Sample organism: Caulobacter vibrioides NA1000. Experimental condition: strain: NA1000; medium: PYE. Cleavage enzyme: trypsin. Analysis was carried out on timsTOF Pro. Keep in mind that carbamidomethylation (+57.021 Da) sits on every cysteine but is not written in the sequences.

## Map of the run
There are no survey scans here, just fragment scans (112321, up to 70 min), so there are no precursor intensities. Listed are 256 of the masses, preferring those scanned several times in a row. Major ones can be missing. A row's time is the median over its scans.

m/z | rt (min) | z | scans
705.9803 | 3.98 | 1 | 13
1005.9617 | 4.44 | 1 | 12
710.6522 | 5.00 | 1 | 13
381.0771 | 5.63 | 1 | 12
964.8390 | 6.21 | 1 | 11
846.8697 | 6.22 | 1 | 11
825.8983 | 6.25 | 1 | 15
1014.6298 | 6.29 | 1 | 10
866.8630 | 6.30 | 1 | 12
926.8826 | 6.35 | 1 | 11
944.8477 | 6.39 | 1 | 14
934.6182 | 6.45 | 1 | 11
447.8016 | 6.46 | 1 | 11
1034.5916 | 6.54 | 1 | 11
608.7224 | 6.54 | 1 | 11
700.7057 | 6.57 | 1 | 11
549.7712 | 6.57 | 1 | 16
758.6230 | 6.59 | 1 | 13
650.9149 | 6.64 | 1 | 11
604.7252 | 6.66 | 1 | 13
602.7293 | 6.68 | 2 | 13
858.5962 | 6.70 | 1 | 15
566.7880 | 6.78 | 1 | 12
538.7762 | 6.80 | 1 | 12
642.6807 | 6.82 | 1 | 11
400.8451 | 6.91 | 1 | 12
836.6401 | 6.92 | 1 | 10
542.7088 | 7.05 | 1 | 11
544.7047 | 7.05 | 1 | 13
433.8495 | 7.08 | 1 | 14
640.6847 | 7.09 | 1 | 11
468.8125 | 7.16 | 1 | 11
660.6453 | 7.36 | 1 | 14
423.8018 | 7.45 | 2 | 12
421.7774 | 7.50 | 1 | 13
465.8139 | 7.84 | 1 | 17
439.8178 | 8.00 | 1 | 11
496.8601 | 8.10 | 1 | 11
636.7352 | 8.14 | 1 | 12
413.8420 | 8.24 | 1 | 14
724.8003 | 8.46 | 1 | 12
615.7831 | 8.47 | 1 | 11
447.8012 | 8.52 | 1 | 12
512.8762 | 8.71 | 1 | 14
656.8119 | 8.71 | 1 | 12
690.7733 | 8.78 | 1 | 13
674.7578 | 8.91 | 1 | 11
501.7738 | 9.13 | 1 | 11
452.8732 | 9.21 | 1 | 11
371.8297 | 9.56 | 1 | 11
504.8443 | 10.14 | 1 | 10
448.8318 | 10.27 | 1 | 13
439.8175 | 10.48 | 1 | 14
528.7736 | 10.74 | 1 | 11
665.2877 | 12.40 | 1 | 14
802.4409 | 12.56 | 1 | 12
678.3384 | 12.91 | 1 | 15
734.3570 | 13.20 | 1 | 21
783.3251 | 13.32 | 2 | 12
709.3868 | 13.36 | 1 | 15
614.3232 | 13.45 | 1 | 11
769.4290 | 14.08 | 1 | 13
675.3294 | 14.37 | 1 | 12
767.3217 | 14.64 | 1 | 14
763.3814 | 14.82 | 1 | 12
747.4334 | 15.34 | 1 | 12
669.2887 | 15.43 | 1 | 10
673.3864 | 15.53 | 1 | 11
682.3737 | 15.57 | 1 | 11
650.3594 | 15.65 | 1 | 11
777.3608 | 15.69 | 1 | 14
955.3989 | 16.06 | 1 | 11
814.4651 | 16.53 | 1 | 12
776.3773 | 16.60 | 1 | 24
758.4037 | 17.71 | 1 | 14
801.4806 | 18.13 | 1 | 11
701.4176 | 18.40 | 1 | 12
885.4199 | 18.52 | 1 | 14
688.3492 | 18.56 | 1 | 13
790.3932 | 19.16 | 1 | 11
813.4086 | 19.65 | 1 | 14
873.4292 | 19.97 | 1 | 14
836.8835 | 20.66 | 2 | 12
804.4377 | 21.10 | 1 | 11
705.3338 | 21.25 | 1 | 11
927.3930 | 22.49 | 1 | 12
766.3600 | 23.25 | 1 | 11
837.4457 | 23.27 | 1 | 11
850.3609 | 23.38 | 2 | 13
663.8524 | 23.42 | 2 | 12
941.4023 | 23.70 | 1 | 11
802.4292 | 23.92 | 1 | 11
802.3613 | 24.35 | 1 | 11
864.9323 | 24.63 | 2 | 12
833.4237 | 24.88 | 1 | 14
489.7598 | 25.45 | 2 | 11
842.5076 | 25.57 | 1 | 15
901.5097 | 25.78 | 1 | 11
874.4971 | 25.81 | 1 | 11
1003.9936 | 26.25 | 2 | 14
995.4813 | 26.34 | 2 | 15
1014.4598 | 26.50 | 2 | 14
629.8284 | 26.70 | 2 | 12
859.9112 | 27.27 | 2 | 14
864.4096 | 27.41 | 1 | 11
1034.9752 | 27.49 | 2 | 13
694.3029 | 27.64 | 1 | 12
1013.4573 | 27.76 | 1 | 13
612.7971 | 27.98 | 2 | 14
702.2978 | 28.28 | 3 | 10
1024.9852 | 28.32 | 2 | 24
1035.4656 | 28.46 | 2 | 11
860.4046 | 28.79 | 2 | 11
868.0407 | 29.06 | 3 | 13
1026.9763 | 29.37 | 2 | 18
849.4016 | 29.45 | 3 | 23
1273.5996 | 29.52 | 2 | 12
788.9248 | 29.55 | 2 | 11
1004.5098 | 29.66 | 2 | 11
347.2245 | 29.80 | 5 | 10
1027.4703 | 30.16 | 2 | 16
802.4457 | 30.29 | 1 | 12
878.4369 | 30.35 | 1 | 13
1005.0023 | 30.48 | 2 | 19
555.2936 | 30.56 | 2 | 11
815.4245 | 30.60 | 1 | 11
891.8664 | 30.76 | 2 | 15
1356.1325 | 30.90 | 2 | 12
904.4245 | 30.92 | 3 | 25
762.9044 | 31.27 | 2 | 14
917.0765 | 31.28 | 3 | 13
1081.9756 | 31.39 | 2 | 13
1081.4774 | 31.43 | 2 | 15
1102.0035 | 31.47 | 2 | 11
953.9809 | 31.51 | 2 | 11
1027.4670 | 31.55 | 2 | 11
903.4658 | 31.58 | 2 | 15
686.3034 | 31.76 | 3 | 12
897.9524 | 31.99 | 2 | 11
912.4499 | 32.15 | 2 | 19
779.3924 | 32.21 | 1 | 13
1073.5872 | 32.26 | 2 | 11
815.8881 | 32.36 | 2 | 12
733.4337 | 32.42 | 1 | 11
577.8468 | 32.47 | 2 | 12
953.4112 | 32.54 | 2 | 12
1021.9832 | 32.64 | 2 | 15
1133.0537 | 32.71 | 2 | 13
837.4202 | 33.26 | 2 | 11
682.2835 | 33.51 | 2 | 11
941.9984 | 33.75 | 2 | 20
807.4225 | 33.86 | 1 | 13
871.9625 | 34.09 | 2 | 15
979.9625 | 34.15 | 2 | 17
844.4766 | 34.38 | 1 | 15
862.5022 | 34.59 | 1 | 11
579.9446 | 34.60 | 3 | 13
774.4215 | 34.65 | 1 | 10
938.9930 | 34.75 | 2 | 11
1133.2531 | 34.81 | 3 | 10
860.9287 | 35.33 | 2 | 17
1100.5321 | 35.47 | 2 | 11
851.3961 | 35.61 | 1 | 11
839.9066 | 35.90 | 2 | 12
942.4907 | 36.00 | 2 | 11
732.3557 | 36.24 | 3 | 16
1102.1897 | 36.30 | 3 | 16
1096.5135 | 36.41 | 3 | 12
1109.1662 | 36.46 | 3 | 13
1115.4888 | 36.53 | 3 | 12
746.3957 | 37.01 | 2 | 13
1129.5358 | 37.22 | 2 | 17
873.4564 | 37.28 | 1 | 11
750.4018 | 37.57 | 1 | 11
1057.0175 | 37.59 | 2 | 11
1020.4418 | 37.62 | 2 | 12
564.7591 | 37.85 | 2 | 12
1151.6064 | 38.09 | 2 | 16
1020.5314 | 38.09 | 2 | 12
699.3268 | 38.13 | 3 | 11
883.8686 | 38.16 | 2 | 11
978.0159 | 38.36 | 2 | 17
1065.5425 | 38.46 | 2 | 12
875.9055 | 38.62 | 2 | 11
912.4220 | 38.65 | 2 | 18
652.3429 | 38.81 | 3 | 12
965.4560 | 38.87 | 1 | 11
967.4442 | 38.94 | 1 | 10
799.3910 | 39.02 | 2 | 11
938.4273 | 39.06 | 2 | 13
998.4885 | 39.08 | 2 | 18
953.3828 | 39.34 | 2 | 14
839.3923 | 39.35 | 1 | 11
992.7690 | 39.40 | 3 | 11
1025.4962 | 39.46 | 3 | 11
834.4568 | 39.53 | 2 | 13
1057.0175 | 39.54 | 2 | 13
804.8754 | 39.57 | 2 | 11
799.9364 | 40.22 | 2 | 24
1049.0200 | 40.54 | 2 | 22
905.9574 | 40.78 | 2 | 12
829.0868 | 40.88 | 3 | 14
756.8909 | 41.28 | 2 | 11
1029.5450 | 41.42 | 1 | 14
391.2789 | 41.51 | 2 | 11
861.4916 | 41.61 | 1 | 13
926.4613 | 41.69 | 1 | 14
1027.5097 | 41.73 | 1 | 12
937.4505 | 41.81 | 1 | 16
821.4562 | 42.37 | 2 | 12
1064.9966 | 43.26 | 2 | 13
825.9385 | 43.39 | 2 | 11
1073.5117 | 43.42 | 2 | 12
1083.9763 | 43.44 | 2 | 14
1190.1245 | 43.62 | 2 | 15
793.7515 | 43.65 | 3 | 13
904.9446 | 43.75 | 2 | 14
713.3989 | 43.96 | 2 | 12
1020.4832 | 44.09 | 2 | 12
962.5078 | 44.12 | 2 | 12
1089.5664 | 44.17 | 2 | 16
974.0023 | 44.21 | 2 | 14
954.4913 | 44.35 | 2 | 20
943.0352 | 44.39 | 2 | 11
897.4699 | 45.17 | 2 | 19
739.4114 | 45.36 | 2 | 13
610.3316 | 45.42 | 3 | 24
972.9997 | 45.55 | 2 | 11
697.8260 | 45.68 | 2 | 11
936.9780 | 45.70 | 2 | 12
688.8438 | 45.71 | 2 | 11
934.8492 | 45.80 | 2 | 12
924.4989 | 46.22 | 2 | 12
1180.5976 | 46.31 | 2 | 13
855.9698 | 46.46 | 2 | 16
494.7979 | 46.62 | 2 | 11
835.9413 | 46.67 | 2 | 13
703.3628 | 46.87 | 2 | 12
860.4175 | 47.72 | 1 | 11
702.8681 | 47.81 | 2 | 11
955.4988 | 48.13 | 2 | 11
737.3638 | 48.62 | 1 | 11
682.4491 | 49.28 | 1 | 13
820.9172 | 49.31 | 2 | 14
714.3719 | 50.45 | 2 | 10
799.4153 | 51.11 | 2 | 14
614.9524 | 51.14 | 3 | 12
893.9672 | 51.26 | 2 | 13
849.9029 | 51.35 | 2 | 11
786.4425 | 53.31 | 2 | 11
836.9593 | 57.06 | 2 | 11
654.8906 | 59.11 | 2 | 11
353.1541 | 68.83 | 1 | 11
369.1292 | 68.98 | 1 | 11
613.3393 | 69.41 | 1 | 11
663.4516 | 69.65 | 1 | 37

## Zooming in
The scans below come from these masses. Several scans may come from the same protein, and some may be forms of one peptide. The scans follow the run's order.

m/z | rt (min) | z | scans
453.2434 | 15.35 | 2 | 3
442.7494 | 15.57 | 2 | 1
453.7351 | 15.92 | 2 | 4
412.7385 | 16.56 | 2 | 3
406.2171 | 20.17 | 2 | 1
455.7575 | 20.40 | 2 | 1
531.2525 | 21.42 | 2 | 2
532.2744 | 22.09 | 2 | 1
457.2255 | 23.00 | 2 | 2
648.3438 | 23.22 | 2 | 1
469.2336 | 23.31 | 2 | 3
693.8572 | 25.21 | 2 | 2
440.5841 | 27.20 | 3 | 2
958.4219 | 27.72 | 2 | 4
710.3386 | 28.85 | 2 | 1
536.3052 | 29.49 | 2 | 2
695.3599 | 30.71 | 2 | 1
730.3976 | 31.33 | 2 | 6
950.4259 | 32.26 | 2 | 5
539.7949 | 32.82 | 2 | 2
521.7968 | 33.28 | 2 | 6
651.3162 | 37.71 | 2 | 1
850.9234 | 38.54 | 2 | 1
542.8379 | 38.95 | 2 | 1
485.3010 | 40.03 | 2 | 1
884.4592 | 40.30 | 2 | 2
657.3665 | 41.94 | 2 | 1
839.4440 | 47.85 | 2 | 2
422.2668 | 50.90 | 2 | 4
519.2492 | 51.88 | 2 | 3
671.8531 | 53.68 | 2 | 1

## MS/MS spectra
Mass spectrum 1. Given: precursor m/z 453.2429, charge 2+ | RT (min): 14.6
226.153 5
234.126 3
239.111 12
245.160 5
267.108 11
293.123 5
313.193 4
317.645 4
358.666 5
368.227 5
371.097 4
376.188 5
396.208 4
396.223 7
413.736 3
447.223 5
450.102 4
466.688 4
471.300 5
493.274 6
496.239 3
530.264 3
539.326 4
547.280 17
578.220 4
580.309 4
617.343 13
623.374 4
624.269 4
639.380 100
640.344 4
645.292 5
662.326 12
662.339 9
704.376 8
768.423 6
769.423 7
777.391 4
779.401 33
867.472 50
Possible sequences: {"HEPAINPK": "98%"}
From: Gluconate 2-dehydrogenase/glyoxylate reductase/hydroxypyruvate reductase (CCNA_03838, A0A0H3CE75)
Matched peaks: [(639.380, "y6"), (768.423, "y7"), (267.108, "b2"), (662.326, "b6"), (226.153, "y2-H2O"), (645.292, "b6-NH3"), (239.111, "a2"), (396.223, "internal PAIN"), (493.274, "internal PAINP")]

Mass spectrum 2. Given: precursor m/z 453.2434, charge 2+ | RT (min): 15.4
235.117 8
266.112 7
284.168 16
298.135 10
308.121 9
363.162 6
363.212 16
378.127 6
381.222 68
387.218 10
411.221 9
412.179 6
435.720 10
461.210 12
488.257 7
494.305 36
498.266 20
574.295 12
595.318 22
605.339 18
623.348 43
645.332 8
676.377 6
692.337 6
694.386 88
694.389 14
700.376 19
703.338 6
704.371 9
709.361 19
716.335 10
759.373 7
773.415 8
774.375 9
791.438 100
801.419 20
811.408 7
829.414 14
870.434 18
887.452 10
Possible sequences: {"NPAELPHK": "99%"}
From: Glyceraldehyde 3-phosphate dehydrogenase (CCNA_03358, A0A0H3CEP3)
Matched peaks: [(284.168, "y2"), (381.222, "y3"), (494.305, "y4"), (623.348, "y5"), (694.389, "y6"), (791.438, "y7"), (412.179, "b4"), (759.373, "b7"), (363.212, "y3-H2O"), (605.339, "y5-H2O"), (676.377, "y6-H2O"), (773.415, "y7-H2O"), (387.218, "y7-H2O++"), (266.112, "b3-NH3"), (235.117, "internal PH"), (411.221, "internal PAEL"), (645.332, "internal PAELPH")]

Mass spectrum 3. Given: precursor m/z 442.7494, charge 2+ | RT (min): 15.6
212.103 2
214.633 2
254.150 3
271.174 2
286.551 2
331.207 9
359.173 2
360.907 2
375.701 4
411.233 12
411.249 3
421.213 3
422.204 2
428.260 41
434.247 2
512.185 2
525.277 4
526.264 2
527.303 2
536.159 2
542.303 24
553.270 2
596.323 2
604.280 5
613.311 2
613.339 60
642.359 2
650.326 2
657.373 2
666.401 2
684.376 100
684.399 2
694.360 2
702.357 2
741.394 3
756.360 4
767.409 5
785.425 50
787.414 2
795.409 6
Possible sequences: {"VTAANPGVR": "99%"}
From: Conserved hypothetical membrane protein (CCNA_03742, A0A0H3CCC7)
Matched peaks: [(331.207, "y3"), (428.260, "y4"), (214.633, "y4++"), (542.303, "y5"), (613.339, "y6"), (684.376, "y7"), (785.425, "y8"), (411.233, "y4-NH3"), (525.277, "y5-NH3"), (767.409, "y8-H2O"), (254.150, "b3-H2O"), (212.103, "internal NP")]

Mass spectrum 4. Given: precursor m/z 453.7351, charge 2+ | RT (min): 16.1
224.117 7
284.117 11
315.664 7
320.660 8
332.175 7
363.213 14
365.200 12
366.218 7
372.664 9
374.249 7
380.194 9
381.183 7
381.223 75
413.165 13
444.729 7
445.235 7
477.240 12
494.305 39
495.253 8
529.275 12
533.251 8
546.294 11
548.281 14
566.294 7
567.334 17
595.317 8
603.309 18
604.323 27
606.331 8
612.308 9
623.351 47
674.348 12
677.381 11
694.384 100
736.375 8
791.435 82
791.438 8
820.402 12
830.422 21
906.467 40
Against scan 2, the neutral mass is about 0.98 Da heavier. Shared peaks include scan 2's y3, y4, y5, y6 and y7. Shifted by that mass: that scan's b4 to 413.165.
Possible sequences: {"N[Deamidated]PAELPHK": "99%"}
From: Glyceraldehyde 3-phosphate dehydrogenase (CCNA_03358, A0A0H3CEP3)
Matched peaks: [(381.223, "y3"), (494.305, "y4"), (623.351, "y5"), (694.384, "y6"), (791.438, "y7"), (413.165, "b4"), (363.213, "y3-H2O"), (444.729, "precursor-H2O++"), (906.467, "precursor"), (477.240, "internal ELPH"), (445.235, "precursor-H2O++ isotope")]

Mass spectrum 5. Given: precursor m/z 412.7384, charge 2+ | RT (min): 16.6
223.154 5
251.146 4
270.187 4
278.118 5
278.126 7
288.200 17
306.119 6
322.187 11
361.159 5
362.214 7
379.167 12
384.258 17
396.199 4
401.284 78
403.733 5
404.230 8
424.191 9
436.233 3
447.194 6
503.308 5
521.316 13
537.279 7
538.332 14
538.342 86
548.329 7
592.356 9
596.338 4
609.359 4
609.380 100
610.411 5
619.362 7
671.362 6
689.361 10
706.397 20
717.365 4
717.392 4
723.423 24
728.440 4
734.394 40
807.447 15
Possible sequences: {"TNAHLLR": "99%"}
From: Glyceraldehyde 3-phosphate dehydrogenase (CCNA_03358, A0A0H3CEP3)
Matched peaks: [(288.200, "y2"), (401.284, "y3"), (538.342, "y4"), (609.380, "y5"), (723.423, "y6"), (362.214, "y6++"), (424.191, "b4"), (537.279, "b5"), (384.258, "y3-NH3"), (521.316, "y4-NH3"), (592.356, "y5-NH3"), (706.397, "y6-NH3"), (396.199, "a4"), (403.733, "precursor-H2O++"), (404.230, "precursor-NH3++"), (322.187, "internal AHL")]

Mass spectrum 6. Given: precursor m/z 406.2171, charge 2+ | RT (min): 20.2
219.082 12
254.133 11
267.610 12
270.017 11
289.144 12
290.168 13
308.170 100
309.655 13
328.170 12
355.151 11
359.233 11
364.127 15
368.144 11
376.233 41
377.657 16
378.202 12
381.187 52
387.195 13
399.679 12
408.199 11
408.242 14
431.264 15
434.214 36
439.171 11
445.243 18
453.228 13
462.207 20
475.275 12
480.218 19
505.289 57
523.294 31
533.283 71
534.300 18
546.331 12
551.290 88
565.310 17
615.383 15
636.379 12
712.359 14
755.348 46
Possible sequences: not identified

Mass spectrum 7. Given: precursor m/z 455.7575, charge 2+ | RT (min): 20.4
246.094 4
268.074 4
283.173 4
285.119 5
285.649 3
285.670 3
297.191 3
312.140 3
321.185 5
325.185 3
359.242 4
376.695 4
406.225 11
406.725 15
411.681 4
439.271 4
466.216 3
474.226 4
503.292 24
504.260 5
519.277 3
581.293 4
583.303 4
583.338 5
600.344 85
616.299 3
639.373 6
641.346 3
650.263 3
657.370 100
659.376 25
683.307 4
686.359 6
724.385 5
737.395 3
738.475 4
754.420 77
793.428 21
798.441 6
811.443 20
Possible sequences: {"VGPGPGGLTR": "99%"}
From: Ribosomal RNA small subunit methyltransferase A (rsmA, Q9A7N5)
Matched peaks: [(503.292, "y5"), (600.344, "y6"), (657.370, "y7"), (754.420, "y8"), (811.443, "y9"), (406.225, "y9++"), (737.395, "y8-NH3"), (793.428, "y9-H2O"), (504.260, "b7-H2O"), (325.185, "internal PGGL")]

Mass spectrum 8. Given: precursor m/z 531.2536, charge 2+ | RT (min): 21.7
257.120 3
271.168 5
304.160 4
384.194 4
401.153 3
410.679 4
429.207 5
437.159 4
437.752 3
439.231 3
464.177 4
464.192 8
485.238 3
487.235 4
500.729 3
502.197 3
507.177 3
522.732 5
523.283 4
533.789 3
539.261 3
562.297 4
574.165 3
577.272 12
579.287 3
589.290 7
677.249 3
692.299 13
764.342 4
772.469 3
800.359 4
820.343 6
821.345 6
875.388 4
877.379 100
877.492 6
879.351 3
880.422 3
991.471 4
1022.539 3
Possible sequences: {"ALGGADLCER": "99%"}
From: Ribosomal RNA small subunit methyltransferase A (rsmA, Q9A7N5)
Matched peaks: [(304.160, "y2"), (464.192, "y3"), (577.272, "y4"), (692.299, "y5"), (410.679, "y7++"), (877.379, "y8")]

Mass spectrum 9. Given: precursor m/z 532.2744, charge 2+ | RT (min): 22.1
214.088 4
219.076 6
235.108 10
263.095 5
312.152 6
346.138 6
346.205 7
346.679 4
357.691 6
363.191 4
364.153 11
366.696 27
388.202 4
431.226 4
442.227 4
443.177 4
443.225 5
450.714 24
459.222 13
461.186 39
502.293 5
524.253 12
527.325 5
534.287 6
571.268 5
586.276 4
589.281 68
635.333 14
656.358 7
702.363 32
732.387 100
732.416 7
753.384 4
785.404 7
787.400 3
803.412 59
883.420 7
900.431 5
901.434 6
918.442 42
Possible sequences: {"SMIPTSTGAAK": "99%"}
From: Glyceraldehyde 3-phosphate dehydrogenase (CCNA_03358, A0A0H3CEP3)
Matched peaks: [(346.205, "y4"), (534.287, "y6"), (635.333, "y7"), (732.387, "y8"), (366.696, "y8++"), (219.076, "b2"), (357.691, "y8-H2O++")]

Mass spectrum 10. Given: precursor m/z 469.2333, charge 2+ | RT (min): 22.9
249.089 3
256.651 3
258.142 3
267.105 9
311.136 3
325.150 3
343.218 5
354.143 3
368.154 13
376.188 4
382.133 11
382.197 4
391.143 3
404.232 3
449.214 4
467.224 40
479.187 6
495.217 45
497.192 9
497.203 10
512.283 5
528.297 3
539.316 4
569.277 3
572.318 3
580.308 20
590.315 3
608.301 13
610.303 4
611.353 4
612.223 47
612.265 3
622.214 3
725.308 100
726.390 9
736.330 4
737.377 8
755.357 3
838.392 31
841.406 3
Possible sequences: {"VLIDEHPD": "99%"}
From: aldehyde dehydrogenase (NAD(+)) (CCNA_01274, A0A0H3C7Q9)
Matched peaks: [(368.154, "y3"), (612.223, "y5"), (725.308, "y6"), (838.392, "y7"), (479.187, "y4-H2O"), (267.105, "internal EH"), (382.133, "internal DEH"), (495.217, "internal IDEH")]

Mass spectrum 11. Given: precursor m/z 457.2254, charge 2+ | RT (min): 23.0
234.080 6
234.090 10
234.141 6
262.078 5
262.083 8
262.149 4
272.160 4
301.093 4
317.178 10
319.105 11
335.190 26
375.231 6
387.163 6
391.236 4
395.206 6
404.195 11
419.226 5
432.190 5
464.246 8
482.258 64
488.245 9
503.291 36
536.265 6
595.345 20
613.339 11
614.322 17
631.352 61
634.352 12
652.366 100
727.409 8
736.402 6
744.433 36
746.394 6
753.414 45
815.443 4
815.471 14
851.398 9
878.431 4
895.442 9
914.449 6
Possible sequences: {"CTGIFTSK": "99%"}
From: Glyceraldehyde 3-phosphate dehydrogenase (CCNA_03358, A0A0H3CEP3)
Matched peaks: [(234.141, "y2"), (335.190, "y3"), (482.258, "y4"), (595.345, "y5"), (652.366, "y6"), (753.414, "y7"), (262.083, "b2"), (319.105, "b3"), (432.190, "b4"), (317.178, "y3-H2O"), (464.246, "y4-H2O"), (634.352, "y6-H2O"), (736.402, "y7-NH3"), (301.093, "b3-H2O"), (234.090, "a2"), (404.195, "a4"), (272.160, "internal TGI"), (419.226, "internal TGIF")]

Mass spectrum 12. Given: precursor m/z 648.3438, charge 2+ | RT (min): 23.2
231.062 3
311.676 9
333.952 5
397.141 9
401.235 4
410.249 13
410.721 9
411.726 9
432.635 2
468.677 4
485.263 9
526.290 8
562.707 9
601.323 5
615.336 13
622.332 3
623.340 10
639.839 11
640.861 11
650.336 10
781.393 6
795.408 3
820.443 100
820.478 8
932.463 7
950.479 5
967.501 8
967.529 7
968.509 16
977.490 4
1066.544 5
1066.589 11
Possible sequences: {"TQVFPTPAAHAR": "90%"}
From: aldehyde dehydrogenase (NAD(+)) (CCNA_01274, A0A0H3C7Q9)
Matched peaks: [(622.332, "y6"), (311.676, "y6++"), (820.443, "y8"), (410.721, "y8++"), (967.501, "y9"), (1066.589, "y10"), (950.479, "y9-NH3"), (639.839, "precursor-NH3++")]

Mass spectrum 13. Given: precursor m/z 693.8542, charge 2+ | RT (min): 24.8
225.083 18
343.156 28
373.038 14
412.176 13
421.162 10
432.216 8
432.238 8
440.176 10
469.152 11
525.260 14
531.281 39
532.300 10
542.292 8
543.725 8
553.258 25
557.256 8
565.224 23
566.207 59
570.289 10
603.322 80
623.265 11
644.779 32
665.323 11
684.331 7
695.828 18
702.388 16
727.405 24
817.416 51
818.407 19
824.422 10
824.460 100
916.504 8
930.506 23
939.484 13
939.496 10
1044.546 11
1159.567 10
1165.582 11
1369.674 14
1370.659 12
Possible sequences: {"AGVDNIDVATANAR": "90%"}
From: Gluconate 2-dehydrogenase/glyoxylate reductase/hydroxypyruvate reductase (CCNA_03838, A0A0H3CE75)
Matched peaks: [(603.322, "y6"), (702.388, "y7"), (817.416, "y8"), (930.506, "y9"), (1044.546, "y10"), (1159.567, "y11"), (343.156, "b4"), (570.289, "b6"), (440.176, "b5-NH3"), (553.258, "b6-NH3"), (542.292, "a6")]

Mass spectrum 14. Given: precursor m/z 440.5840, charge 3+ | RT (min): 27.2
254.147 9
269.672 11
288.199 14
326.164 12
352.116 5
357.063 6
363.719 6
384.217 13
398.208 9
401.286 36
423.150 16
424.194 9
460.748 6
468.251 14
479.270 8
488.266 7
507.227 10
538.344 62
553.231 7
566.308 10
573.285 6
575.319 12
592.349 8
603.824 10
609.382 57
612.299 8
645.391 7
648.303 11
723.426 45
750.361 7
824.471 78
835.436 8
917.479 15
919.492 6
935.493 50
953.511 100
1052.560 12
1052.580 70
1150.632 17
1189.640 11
Relative to scan 5, this peptide measures about 495.27 Da heavier. Shared peaks include scan 5's y2, y3, y4, y5 and y6.
Possible sequences: {"LGPVETNAHLLR": "99%"}
From: Glyceraldehyde 3-phosphate dehydrogenase (CCNA_03358, A0A0H3CEP3)
Matched peaks: [(288.199, "y2"), (401.286, "y3"), (538.344, "y4"), (269.672, "y4++"), (609.382, "y5"), (723.426, "y6"), (824.471, "y7"), (953.511, "y8"), (1052.580, "y9"), (575.319, "y10++"), (603.824, "y11++"), (592.349, "y5-NH3"), (935.493, "y8-H2O"), (468.251, "y8-H2O++"), (566.308, "y10-H2O++"), (1189.640, "y11-NH3"), (254.147, "internal GPV"), (424.194, "internal TNAH"), (612.299, "internal PVETNA")]

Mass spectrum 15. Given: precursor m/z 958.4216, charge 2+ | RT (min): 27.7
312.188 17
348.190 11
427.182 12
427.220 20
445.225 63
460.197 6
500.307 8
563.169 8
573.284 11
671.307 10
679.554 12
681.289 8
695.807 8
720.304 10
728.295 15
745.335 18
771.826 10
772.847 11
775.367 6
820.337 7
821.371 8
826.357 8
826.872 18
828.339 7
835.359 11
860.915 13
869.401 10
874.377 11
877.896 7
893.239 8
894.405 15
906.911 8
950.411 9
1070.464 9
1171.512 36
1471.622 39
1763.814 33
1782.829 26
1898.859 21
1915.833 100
Possible sequences: {"GYM[Oxidation]TTIHSYTGDQPTLD": "85%"}
From: Glyceraldehyde 3-phosphate dehydrogenase (CCNA_03358, A0A0H3CEP3)
Matched peaks: [(445.225, "y4"), (573.284, "y5"), (745.335, "y7"), (1070.464, "b9"), (1171.512, "b10"), (1471.622, "b13"), (835.359, "b15++"), (1782.829, "b16"), (427.220, "y4-H2O"), (728.295, "y7-NH3"), (826.357, "b15-H2O++"), (1915.833, "precursor")]

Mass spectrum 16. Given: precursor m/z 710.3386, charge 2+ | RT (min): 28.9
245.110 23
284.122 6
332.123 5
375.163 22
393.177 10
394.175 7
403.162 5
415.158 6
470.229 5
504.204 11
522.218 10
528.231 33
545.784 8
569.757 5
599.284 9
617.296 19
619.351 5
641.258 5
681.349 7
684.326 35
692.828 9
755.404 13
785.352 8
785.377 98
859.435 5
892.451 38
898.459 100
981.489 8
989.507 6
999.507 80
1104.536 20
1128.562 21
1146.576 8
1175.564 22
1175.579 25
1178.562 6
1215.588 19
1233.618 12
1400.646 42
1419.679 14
Possible sequences: {"ADSFTLTRPDAPE": "99%"}
From: Conserved hypothetical membrane protein (CCNA_03742, A0A0H3CCC7)
Matched peaks: [(245.110, "y2"), (528.231, "y5"), (684.326, "y6"), (785.377, "y7"), (898.459, "y8"), (999.507, "y9"), (1146.576, "y10"), (1233.618, "y11"), (522.218, "b5"), (892.451, "b8"), (989.507, "b9"), (1104.536, "b10"), (1175.564, "b11"), (981.489, "y9-H2O"), (1128.562, "y10-H2O"), (1215.588, "y11-H2O"), (403.162, "b4-H2O"), (504.204, "b5-H2O"), (617.296, "b6-H2O"), (1419.679, "precursor"), (284.122, "internal PDA")]

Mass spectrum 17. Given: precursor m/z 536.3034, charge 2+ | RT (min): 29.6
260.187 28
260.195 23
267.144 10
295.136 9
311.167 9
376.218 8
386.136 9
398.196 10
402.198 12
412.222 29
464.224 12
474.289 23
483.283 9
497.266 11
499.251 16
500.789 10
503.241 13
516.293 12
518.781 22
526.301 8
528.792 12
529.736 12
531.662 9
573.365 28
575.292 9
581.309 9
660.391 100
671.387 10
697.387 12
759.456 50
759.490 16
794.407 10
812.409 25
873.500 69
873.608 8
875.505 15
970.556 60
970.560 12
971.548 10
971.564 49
Possible sequences: {"TPNVSVVDLK": "99%"}
From: Glyceraldehyde 3-phosphate dehydrogenase (CCNA_03358, A0A0H3CEP3)
Matched peaks: [(260.195, "y2"), (474.289, "y4"), (573.365, "y5"), (660.391, "y6"), (759.456, "y7"), (873.500, "y8"), (970.556, "y9"), (412.222, "b4"), (499.251, "b5"), (697.387, "b7"), (812.409, "b8"), (295.136, "b3-H2O"), (794.407, "b8-H2O"), (971.564, "y9 isotope")]

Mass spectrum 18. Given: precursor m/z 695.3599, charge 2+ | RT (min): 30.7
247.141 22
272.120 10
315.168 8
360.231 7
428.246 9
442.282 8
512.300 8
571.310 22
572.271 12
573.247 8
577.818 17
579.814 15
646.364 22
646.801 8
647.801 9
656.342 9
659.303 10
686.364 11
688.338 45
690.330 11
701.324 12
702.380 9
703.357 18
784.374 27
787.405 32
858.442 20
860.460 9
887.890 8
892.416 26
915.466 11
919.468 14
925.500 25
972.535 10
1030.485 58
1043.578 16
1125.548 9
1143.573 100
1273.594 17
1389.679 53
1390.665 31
Possible sequences: {"FVLN[Deamidated]GAVVQNGDR": "99%"}
From: Probable flagellum biosynthesis repressor protein FlbT (flbT, B8H5S2)
Matched peaks: [(688.338, "y6"), (787.405, "y7"), (858.442, "y8"), (915.466, "y9"), (1030.485, "y10"), (1143.573, "y11"), (247.141, "b2"), (360.231, "b3"), (702.380, "b7"), (1125.548, "y11-H2O"), (686.364, "precursor-H2O++")]

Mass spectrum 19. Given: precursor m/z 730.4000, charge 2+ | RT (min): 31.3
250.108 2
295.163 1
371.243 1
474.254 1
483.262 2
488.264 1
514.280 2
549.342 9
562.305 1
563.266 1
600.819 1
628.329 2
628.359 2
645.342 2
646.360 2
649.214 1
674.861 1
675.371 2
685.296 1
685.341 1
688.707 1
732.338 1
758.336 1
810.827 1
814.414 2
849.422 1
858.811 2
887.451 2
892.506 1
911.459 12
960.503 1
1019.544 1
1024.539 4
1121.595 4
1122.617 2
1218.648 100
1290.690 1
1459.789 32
Possible sequences: {"LGAPPLPADAGEPVR": "99%"}
From: aldehyde dehydrogenase (NAD(+)) (CCNA_01274, A0A0H3C7Q9)
Matched peaks: [(371.243, "y3"), (628.329, "y6"), (814.414, "y8"), (911.459, "y9"), (1024.539, "y10"), (1121.595, "y11"), (1218.648, "y12"), (645.342, "y13++"), (549.342, "b6"), (960.503, "b11"), (483.262, "y4-NH3"), (600.819, "y12-H2O++"), (1459.789, "precursor")]

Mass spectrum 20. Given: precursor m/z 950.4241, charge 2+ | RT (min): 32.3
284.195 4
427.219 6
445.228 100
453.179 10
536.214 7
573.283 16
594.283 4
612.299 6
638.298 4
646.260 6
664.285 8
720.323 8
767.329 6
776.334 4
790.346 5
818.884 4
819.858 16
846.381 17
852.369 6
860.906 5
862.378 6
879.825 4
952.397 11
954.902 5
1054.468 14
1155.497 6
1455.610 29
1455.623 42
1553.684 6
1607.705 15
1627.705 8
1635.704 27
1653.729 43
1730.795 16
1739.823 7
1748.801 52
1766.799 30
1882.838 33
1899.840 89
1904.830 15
Compared with scan 15, the neutral mass is about 16.00 Da lighter. The peaks in common include that scan's y4 and y5. Shifted by that mass: that scan's b9 to 1054.468, b10 to 1155.497, b13 to 1455.623, b16 to 1766.799.
Possible sequences: {"GYMTTIHSYTGDQPTLD": "90%"}
From: Glyceraldehyde 3-phosphate dehydrogenase (CCNA_03358, A0A0H3CEP3)
Matched peaks: [(445.228, "y4"), (573.283, "y5"), (846.381, "y8"), (453.179, "b4"), (1054.468, "b9"), (1155.497, "b10"), (664.285, "b12++"), (1455.623, "b13"), (1653.729, "b15"), (1766.799, "b16"), (427.219, "y4-H2O"), (536.214, "b5-H2O"), (1635.704, "b15-H2O"), (1748.801, "b16-H2O"), (1899.840, "precursor")]

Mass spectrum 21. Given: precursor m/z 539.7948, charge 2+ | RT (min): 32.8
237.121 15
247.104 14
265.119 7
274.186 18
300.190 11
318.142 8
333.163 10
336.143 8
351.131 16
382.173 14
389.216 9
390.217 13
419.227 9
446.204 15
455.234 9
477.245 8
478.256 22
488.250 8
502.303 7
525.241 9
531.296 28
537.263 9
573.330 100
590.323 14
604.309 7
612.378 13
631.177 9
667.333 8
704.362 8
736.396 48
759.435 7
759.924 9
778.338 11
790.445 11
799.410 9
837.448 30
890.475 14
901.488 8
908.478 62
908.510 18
Possible sequences: {"GIATYALDVR": "99%"}
From: Lysophospholipase (CCNA_02165, A0A0H3C8D3)
Matched peaks: [(274.186, "y2"), (389.216, "y3"), (502.303, "y4"), (573.330, "y5"), (736.396, "y6"), (837.448, "y7"), (419.227, "y7++"), (908.478, "y8"), (890.475, "y8-H2O"), (488.250, "b5-H2O"), (237.121, "internal TY-CO"), (265.119, "internal TY")]

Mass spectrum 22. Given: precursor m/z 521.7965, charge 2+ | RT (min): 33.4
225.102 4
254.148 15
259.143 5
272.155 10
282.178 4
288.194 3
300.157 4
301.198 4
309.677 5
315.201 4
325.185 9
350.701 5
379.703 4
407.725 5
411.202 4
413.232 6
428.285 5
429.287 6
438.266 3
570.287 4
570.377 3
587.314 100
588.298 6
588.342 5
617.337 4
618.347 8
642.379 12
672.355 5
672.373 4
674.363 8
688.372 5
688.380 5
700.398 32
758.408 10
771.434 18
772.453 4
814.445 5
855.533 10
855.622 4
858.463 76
Possible sequences: {"ALSALPDLSR": "90%"}
From: DNA recombination-mediator protein A, SMF family (dprA, A0A0H3C9B5)
Matched peaks: [(587.314, "y5"), (700.398, "y6"), (350.701, "y6++"), (771.434, "y7"), (858.463, "y8"), (272.155, "b3"), (570.287, "y5-NH3"), (254.148, "b3-H2O"), (325.185, "b4-H2O"), (438.266, "b5-H2O"), (282.178, "internal ALP")]

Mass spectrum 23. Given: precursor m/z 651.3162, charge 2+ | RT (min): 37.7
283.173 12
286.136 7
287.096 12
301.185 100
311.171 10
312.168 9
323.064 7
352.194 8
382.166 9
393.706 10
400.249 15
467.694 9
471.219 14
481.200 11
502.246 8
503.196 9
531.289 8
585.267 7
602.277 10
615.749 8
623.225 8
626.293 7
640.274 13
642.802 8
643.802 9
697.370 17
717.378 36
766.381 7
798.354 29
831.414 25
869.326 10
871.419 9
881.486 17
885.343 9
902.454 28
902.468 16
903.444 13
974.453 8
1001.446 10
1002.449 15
Possible sequences: {"NGDLANWMVPGK": "99%"}
From: Succinyl-CoA:3-ketoacid-coenzyme A transferase subunit B (CCNA_00207, A0A0H3C682)
Matched peaks: [(301.185, "y3"), (400.249, "y4"), (531.289, "y5"), (717.378, "y6"), (831.414, "y7"), (902.454, "y8"), (287.096, "b3"), (471.219, "b5"), (585.267, "b6"), (1001.446, "b9"), (283.173, "y3-H2O"), (382.166, "b4-H2O"), (885.343, "b8-NH3"), (642.802, "precursor-NH3++"), (286.136, "internal GDL")]

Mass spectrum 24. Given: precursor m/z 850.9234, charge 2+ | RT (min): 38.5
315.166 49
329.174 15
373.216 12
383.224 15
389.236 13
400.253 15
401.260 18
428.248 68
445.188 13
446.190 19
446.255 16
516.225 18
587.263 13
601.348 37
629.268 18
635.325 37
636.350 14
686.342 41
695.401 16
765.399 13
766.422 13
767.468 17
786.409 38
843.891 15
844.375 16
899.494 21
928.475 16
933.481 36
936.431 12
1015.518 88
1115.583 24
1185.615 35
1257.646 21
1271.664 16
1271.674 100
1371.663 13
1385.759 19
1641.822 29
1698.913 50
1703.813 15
Possible sequences: {"TDIDAAVSYYGVGIEK": "99%"}
From: Carboxymethylenebutenolidase (CCNA_03874, A0A0H3CEA0)
Matched peaks: [(389.236, "y3"), (446.255, "y4"), (765.399, "y7"), (928.475, "y8"), (1015.518, "y9"), (1185.615, "y11"), (1371.663, "y13"), (445.188, "b4"), (516.225, "b5"), (587.263, "b6"), (686.342, "b7"), (936.431, "b9"), (428.248, "y4-H2O")]
Another precursor seems to contribute: SGAVLPGIAPSNVYPTR (2+, m/z 849.96): b4 315.166, y3 373.216, b8 695.401, y12 1271.664

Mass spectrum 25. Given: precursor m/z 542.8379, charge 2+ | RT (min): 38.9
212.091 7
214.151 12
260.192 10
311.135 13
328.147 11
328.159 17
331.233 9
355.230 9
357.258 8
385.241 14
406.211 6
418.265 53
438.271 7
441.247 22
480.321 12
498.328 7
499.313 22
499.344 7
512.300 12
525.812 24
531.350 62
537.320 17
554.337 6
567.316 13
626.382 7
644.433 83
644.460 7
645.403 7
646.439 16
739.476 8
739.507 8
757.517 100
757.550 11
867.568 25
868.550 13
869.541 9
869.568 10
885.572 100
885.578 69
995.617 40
Possible sequences: {"AQQLILSALK": "99%"}
From: Carboxymethylenebutenolidase (CCNA_03874, A0A0H3CEA0)
Matched peaks: [(260.192, "y2"), (331.233, "y3"), (418.265, "y4"), (531.350, "y5"), (644.433, "y6"), (757.517, "y7"), (885.578, "y8"), (328.159, "b3"), (441.247, "b4"), (554.337, "b5"), (739.507, "y7-H2O"), (867.568, "y8-H2O"), (868.550, "y8-NH3"), (995.617, "y9-H2O"), (311.135, "b3-NH3"), (385.241, "internal ILSA")]

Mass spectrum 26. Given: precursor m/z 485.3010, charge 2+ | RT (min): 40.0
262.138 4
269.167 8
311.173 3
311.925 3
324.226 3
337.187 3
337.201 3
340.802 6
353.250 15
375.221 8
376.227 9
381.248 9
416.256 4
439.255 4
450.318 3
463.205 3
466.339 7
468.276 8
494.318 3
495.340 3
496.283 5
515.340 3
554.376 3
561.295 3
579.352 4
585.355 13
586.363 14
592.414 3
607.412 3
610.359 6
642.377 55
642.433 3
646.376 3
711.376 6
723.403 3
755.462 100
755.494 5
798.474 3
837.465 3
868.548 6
Possible sequences: {"TLLGPLIDK": "99%"}
From: aldehyde dehydrogenase (NAD(+)) (CCNA_01274, A0A0H3C7Q9)
Matched peaks: [(262.138, "y2"), (375.221, "y3"), (585.355, "y5"), (642.377, "y6"), (755.462, "y7"), (868.548, "y8"), (324.226, "internal PLI"), (381.248, "internal LLGP"), (439.255, "internal PLID")]

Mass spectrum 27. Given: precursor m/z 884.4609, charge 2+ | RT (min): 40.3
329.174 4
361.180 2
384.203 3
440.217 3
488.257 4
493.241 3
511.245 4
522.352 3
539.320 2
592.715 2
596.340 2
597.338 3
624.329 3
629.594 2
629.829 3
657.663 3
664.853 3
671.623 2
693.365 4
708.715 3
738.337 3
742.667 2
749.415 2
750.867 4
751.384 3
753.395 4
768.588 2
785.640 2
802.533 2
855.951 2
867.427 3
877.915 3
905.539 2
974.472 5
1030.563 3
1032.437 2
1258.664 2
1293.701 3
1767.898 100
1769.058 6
Possible sequences: {"GPIDGAILGHVVYDDAR": "90%"}
From: aldehyde dehydrogenase (NAD(+)) (CCNA_01274, A0A0H3C7Q9)
Matched peaks: [(361.180, "y3"), (738.337, "y6"), (974.472, "y8"), (664.853, "y12++"), (693.365, "y13++"), (750.867, "y14++"), (855.951, "y16++"), (440.217, "b5"), (511.245, "b6"), (624.329, "b7"), (1030.563, "b11"), (493.241, "b6-H2O"), (596.340, "a7"), (1767.898, "precursor")]

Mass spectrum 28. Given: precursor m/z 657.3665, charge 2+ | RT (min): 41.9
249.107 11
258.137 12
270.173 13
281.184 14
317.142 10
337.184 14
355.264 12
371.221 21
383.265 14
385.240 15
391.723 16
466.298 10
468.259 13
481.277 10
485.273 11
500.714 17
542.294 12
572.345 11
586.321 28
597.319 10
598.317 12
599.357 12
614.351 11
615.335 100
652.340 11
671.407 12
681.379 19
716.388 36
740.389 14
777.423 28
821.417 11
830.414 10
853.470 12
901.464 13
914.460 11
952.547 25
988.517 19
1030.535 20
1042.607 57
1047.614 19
Possible sequences: {"GIIVTNTPGVLTE": "99%"}
From: Gluconate 2-dehydrogenase/glyoxylate reductase/hydroxypyruvate reductase (CCNA_03838, A0A0H3CE75)
Matched peaks: [(249.107, "y2"), (615.335, "y6"), (716.388, "y7"), (830.414, "y8"), (1030.535, "y10"), (383.265, "b4"), (853.470, "b9"), (952.547, "b10"), (597.319, "y6-H2O"), (914.460, "y9-NH3"), (466.298, "b5-H2O"), (681.379, "b7-H2O"), (1047.614, "b11-H2O"), (317.142, "internal TNT")]

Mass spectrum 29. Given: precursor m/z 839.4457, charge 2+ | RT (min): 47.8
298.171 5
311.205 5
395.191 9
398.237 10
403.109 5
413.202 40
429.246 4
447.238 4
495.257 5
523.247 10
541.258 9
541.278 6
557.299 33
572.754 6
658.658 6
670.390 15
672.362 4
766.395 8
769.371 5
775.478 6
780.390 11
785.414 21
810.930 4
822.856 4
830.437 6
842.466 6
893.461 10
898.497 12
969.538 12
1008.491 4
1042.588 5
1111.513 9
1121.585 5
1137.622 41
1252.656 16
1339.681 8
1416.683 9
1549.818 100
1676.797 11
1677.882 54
Possible sequences: {"GAPLSDPAALDLPGLDR": "99%"}
From: 2-polyprenylphenol 6-hydroxylase accessory protein UbiB (ubiB, A0A0H3CCL8)
Matched peaks: [(557.299, "y5"), (670.390, "y6"), (785.414, "y7"), (898.497, "y8"), (969.538, "y9"), (1137.622, "y11"), (1252.656, "y12"), (1339.681, "y13"), (1549.818, "y15"), (810.930, "y16++"), (541.258, "b6"), (780.390, "b9"), (893.461, "b10"), (1008.491, "b11"), (1121.585, "b12"), (766.395, "y15-H2O++"), (523.247, "b6-H2O"), (830.437, "precursor-H2O++"), (1677.882, "precursor"), (413.202, "internal PLSD")]

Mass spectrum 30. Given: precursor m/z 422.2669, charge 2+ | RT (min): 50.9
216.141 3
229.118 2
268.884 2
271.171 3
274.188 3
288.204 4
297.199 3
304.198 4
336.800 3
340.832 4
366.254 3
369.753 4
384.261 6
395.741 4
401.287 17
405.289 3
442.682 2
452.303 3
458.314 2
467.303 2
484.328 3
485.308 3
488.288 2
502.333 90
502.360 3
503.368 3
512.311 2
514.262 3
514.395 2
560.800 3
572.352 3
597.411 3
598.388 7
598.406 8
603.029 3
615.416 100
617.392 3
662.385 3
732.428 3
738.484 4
Possible sequences: {"DLLTLLR": "99%"}
From: Dephospho-CoA kinase (coaE, P58100)
Matched peaks: [(288.204, "y2"), (401.287, "y3"), (502.333, "y4"), (615.416, "y5"), (229.118, "b2"), (384.261, "y3-NH3"), (484.328, "y4-H2O"), (485.308, "y4-NH3"), (597.411, "y5-H2O"), (598.388, "y5-NH3")]

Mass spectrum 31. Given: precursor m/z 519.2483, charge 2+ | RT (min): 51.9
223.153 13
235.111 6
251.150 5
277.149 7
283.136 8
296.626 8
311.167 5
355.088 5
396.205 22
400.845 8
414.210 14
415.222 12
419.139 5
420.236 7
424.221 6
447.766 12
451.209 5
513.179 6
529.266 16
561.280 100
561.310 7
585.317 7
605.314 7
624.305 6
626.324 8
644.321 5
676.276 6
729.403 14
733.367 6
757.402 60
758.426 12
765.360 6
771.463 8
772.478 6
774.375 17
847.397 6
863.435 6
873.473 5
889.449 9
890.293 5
Possible sequences: {"HIYFPVMM": "90%"}
From: Probable flagellum biosynthesis repressor protein FlbT (flbT, B8H5S2)
Matched peaks: [(251.150, "b2"), (414.210, "b3"), (561.280, "b4"), (757.402, "b6"), (396.205, "b3-H2O"), (223.153, "a2"), (729.403, "a6"), (424.221, "internal IYF")]

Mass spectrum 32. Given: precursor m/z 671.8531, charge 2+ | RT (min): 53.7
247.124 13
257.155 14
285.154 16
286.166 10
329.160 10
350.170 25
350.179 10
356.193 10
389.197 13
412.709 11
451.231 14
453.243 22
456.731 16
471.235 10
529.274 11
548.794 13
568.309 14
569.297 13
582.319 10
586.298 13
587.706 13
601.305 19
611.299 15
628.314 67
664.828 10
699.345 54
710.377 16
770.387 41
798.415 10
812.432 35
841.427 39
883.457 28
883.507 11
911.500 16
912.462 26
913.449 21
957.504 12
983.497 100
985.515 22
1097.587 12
Possible sequences: {"AAAAPASAVMAALVE": "90%"}
From: DNA recombination-mediator protein A, SMF family (dprA, A0A0H3C9B5)
Matched peaks: [(285.154, "b4"), (453.243, "b6"), (710.377, "b9"), (841.427, "b10"), (912.462, "b11"), (983.497, "b12")]

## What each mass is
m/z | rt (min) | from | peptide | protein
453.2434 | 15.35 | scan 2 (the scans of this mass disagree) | NPAELPHK | Glyceraldehyde 3-phosphate dehydrogenase (A0A0H3CEP3)
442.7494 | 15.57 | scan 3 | VTAANPGVR | Conserved hypothetical membrane protein (A0A0H3CCC7)
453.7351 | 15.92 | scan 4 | N[Deamidated]PAELPHK | Glyceraldehyde 3-phosphate dehydrogenase (A0A0H3CEP3)
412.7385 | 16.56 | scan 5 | TNAHLLR | Glyceraldehyde 3-phosphate dehydrogenase (A0A0H3CEP3)
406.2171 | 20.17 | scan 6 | unassigned | -
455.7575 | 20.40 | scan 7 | VGPGPGGLTR | rsmA
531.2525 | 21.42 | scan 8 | ALGGADLCER | rsmA
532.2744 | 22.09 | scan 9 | SMIPTSTGAAK | Glyceraldehyde 3-phosphate dehydrogenase (A0A0H3CEP3)
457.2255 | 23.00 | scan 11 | CTGIFTSK | Glyceraldehyde 3-phosphate dehydrogenase (A0A0H3CEP3)
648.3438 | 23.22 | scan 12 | TQVFPTPAAHAR | aldehyde dehydrogenase (NAD(+)) (A0A0H3C7Q9)
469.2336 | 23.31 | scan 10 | VLIDEHPD | aldehyde dehydrogenase (NAD(+)) (A0A0H3C7Q9)
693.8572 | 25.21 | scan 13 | AGVDNIDVATANAR | Gluconate 2-dehydrogenase/glyoxylate reductase/hydroxypyruvate reductase (A0A0H3CE75)
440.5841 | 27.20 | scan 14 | LGPVETNAHLLR | Glyceraldehyde 3-phosphate dehydrogenase (A0A0H3CEP3)
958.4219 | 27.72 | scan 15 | GYM[Oxidation]TTIHSYTGDQPTLD | Glyceraldehyde 3-phosphate dehydrogenase (A0A0H3CEP3)
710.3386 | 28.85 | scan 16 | ADSFTLTRPDAPE | Conserved hypothetical membrane protein (A0A0H3CCC7)
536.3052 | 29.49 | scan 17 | TPNVSVVDLK | Glyceraldehyde 3-phosphate dehydrogenase (A0A0H3CEP3)
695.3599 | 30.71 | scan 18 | FVLN[Deamidated]GAVVQNGDR | flbT
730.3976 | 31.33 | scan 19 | LGAPPLPADAGEPVR | aldehyde dehydrogenase (NAD(+)) (A0A0H3C7Q9)
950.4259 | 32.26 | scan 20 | GYMTTIHSYTGDQPTLD | Glyceraldehyde 3-phosphate dehydrogenase (A0A0H3CEP3)
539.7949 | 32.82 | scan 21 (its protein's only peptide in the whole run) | GIATYALDVR | Lysophospholipase (A0A0H3C8D3) (rests on one peptide)
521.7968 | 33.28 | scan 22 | ALSALPDLSR | dprA
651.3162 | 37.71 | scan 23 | NGDLANWMVPGK | Succinyl-CoA:3-ketoacid-coenzyme A transferase subunit B (A0A0H3C682)
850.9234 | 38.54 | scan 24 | TDIDAAVSYYGVGIEK | Carboxymethylenebutenolidase (A0A0H3CEA0)
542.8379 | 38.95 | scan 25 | AQQLILSALK | Carboxymethylenebutenolidase (A0A0H3CEA0)
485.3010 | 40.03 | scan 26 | TLLGPLIDK | aldehyde dehydrogenase (NAD(+)) (A0A0H3C7Q9)
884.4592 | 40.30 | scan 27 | GPIDGAILGHVVYDDAR | aldehyde dehydrogenase (NAD(+)) (A0A0H3C7Q9)
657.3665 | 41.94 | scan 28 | GIIVTNTPGVLTE | Gluconate 2-dehydrogenase/glyoxylate reductase/hydroxypyruvate reductase (A0A0H3CE75)
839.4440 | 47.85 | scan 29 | GAPLSDPAALDLPGLDR | ubiB
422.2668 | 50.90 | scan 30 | DLLTLLR | coaE
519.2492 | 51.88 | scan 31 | HIYFPVMM | flbT
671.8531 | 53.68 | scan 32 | AAAAPASAVMAALVE | dprA

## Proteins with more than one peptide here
- Scans 1, 13 and 28: 3 peptides of Gluconate 2-dehydrogenase/glyoxylate reductase/hydroxypyruvate reductase (CCNA_03838, A0A0H3CE75). These scans cover residues 80-106 and 271-278 of its 328 residues.
- Scans 2, 4, 5, 9, 11, 14, 15, 17 and 20: 7 peptides of Glyceraldehyde 3-phosphate dehydrogenase (CCNA_03358, A0A0H3CEP3). These scans cover residues 37-48, 81-88, 98-105, 174-190, 205-215 and 237-246 of its 335 residues.
- Scans 3 and 16: 2 peptides of Conserved hypothetical membrane protein (CCNA_03742, A0A0H3CCC7). These scans cover residues 59-80 of its 144 residues.
- Scans 7 and 8: 2 peptides of Ribosomal RNA small subunit methyltransferase A (rsmA, Q9A7N5). These scans cover residues 35-44 and 219-228 of its 258 residues.
- Scans 10, 12, 19, 26 and 27: 5 peptides of aldehyde dehydrogenase (NAD(+)) (CCNA_01274, A0A0H3C7Q9). These scans cover residues 2-13, 19-50, 332-340 and 366-373 of its 507 residues.
- Scans 18 and 31: 2 peptides of Probable flagellum biosynthesis repressor protein FlbT (flbT, B8H5S2). These scans cover residues 13-25 and 55-62 of its 141 residues.
- Scans 22 and 32: 2 peptides of DNA recombination-mediator protein A, SMF family (dprA, A0A0H3C9B5). These scans cover residues 41-50 and 333-347 of its 365 residues.
- Scans 24 and 25: 2 peptides of Carboxymethylenebutenolidase (CCNA_03874, A0A0H3CEA0). These scans cover residues 134-149 and 176-185 of its 231 residues.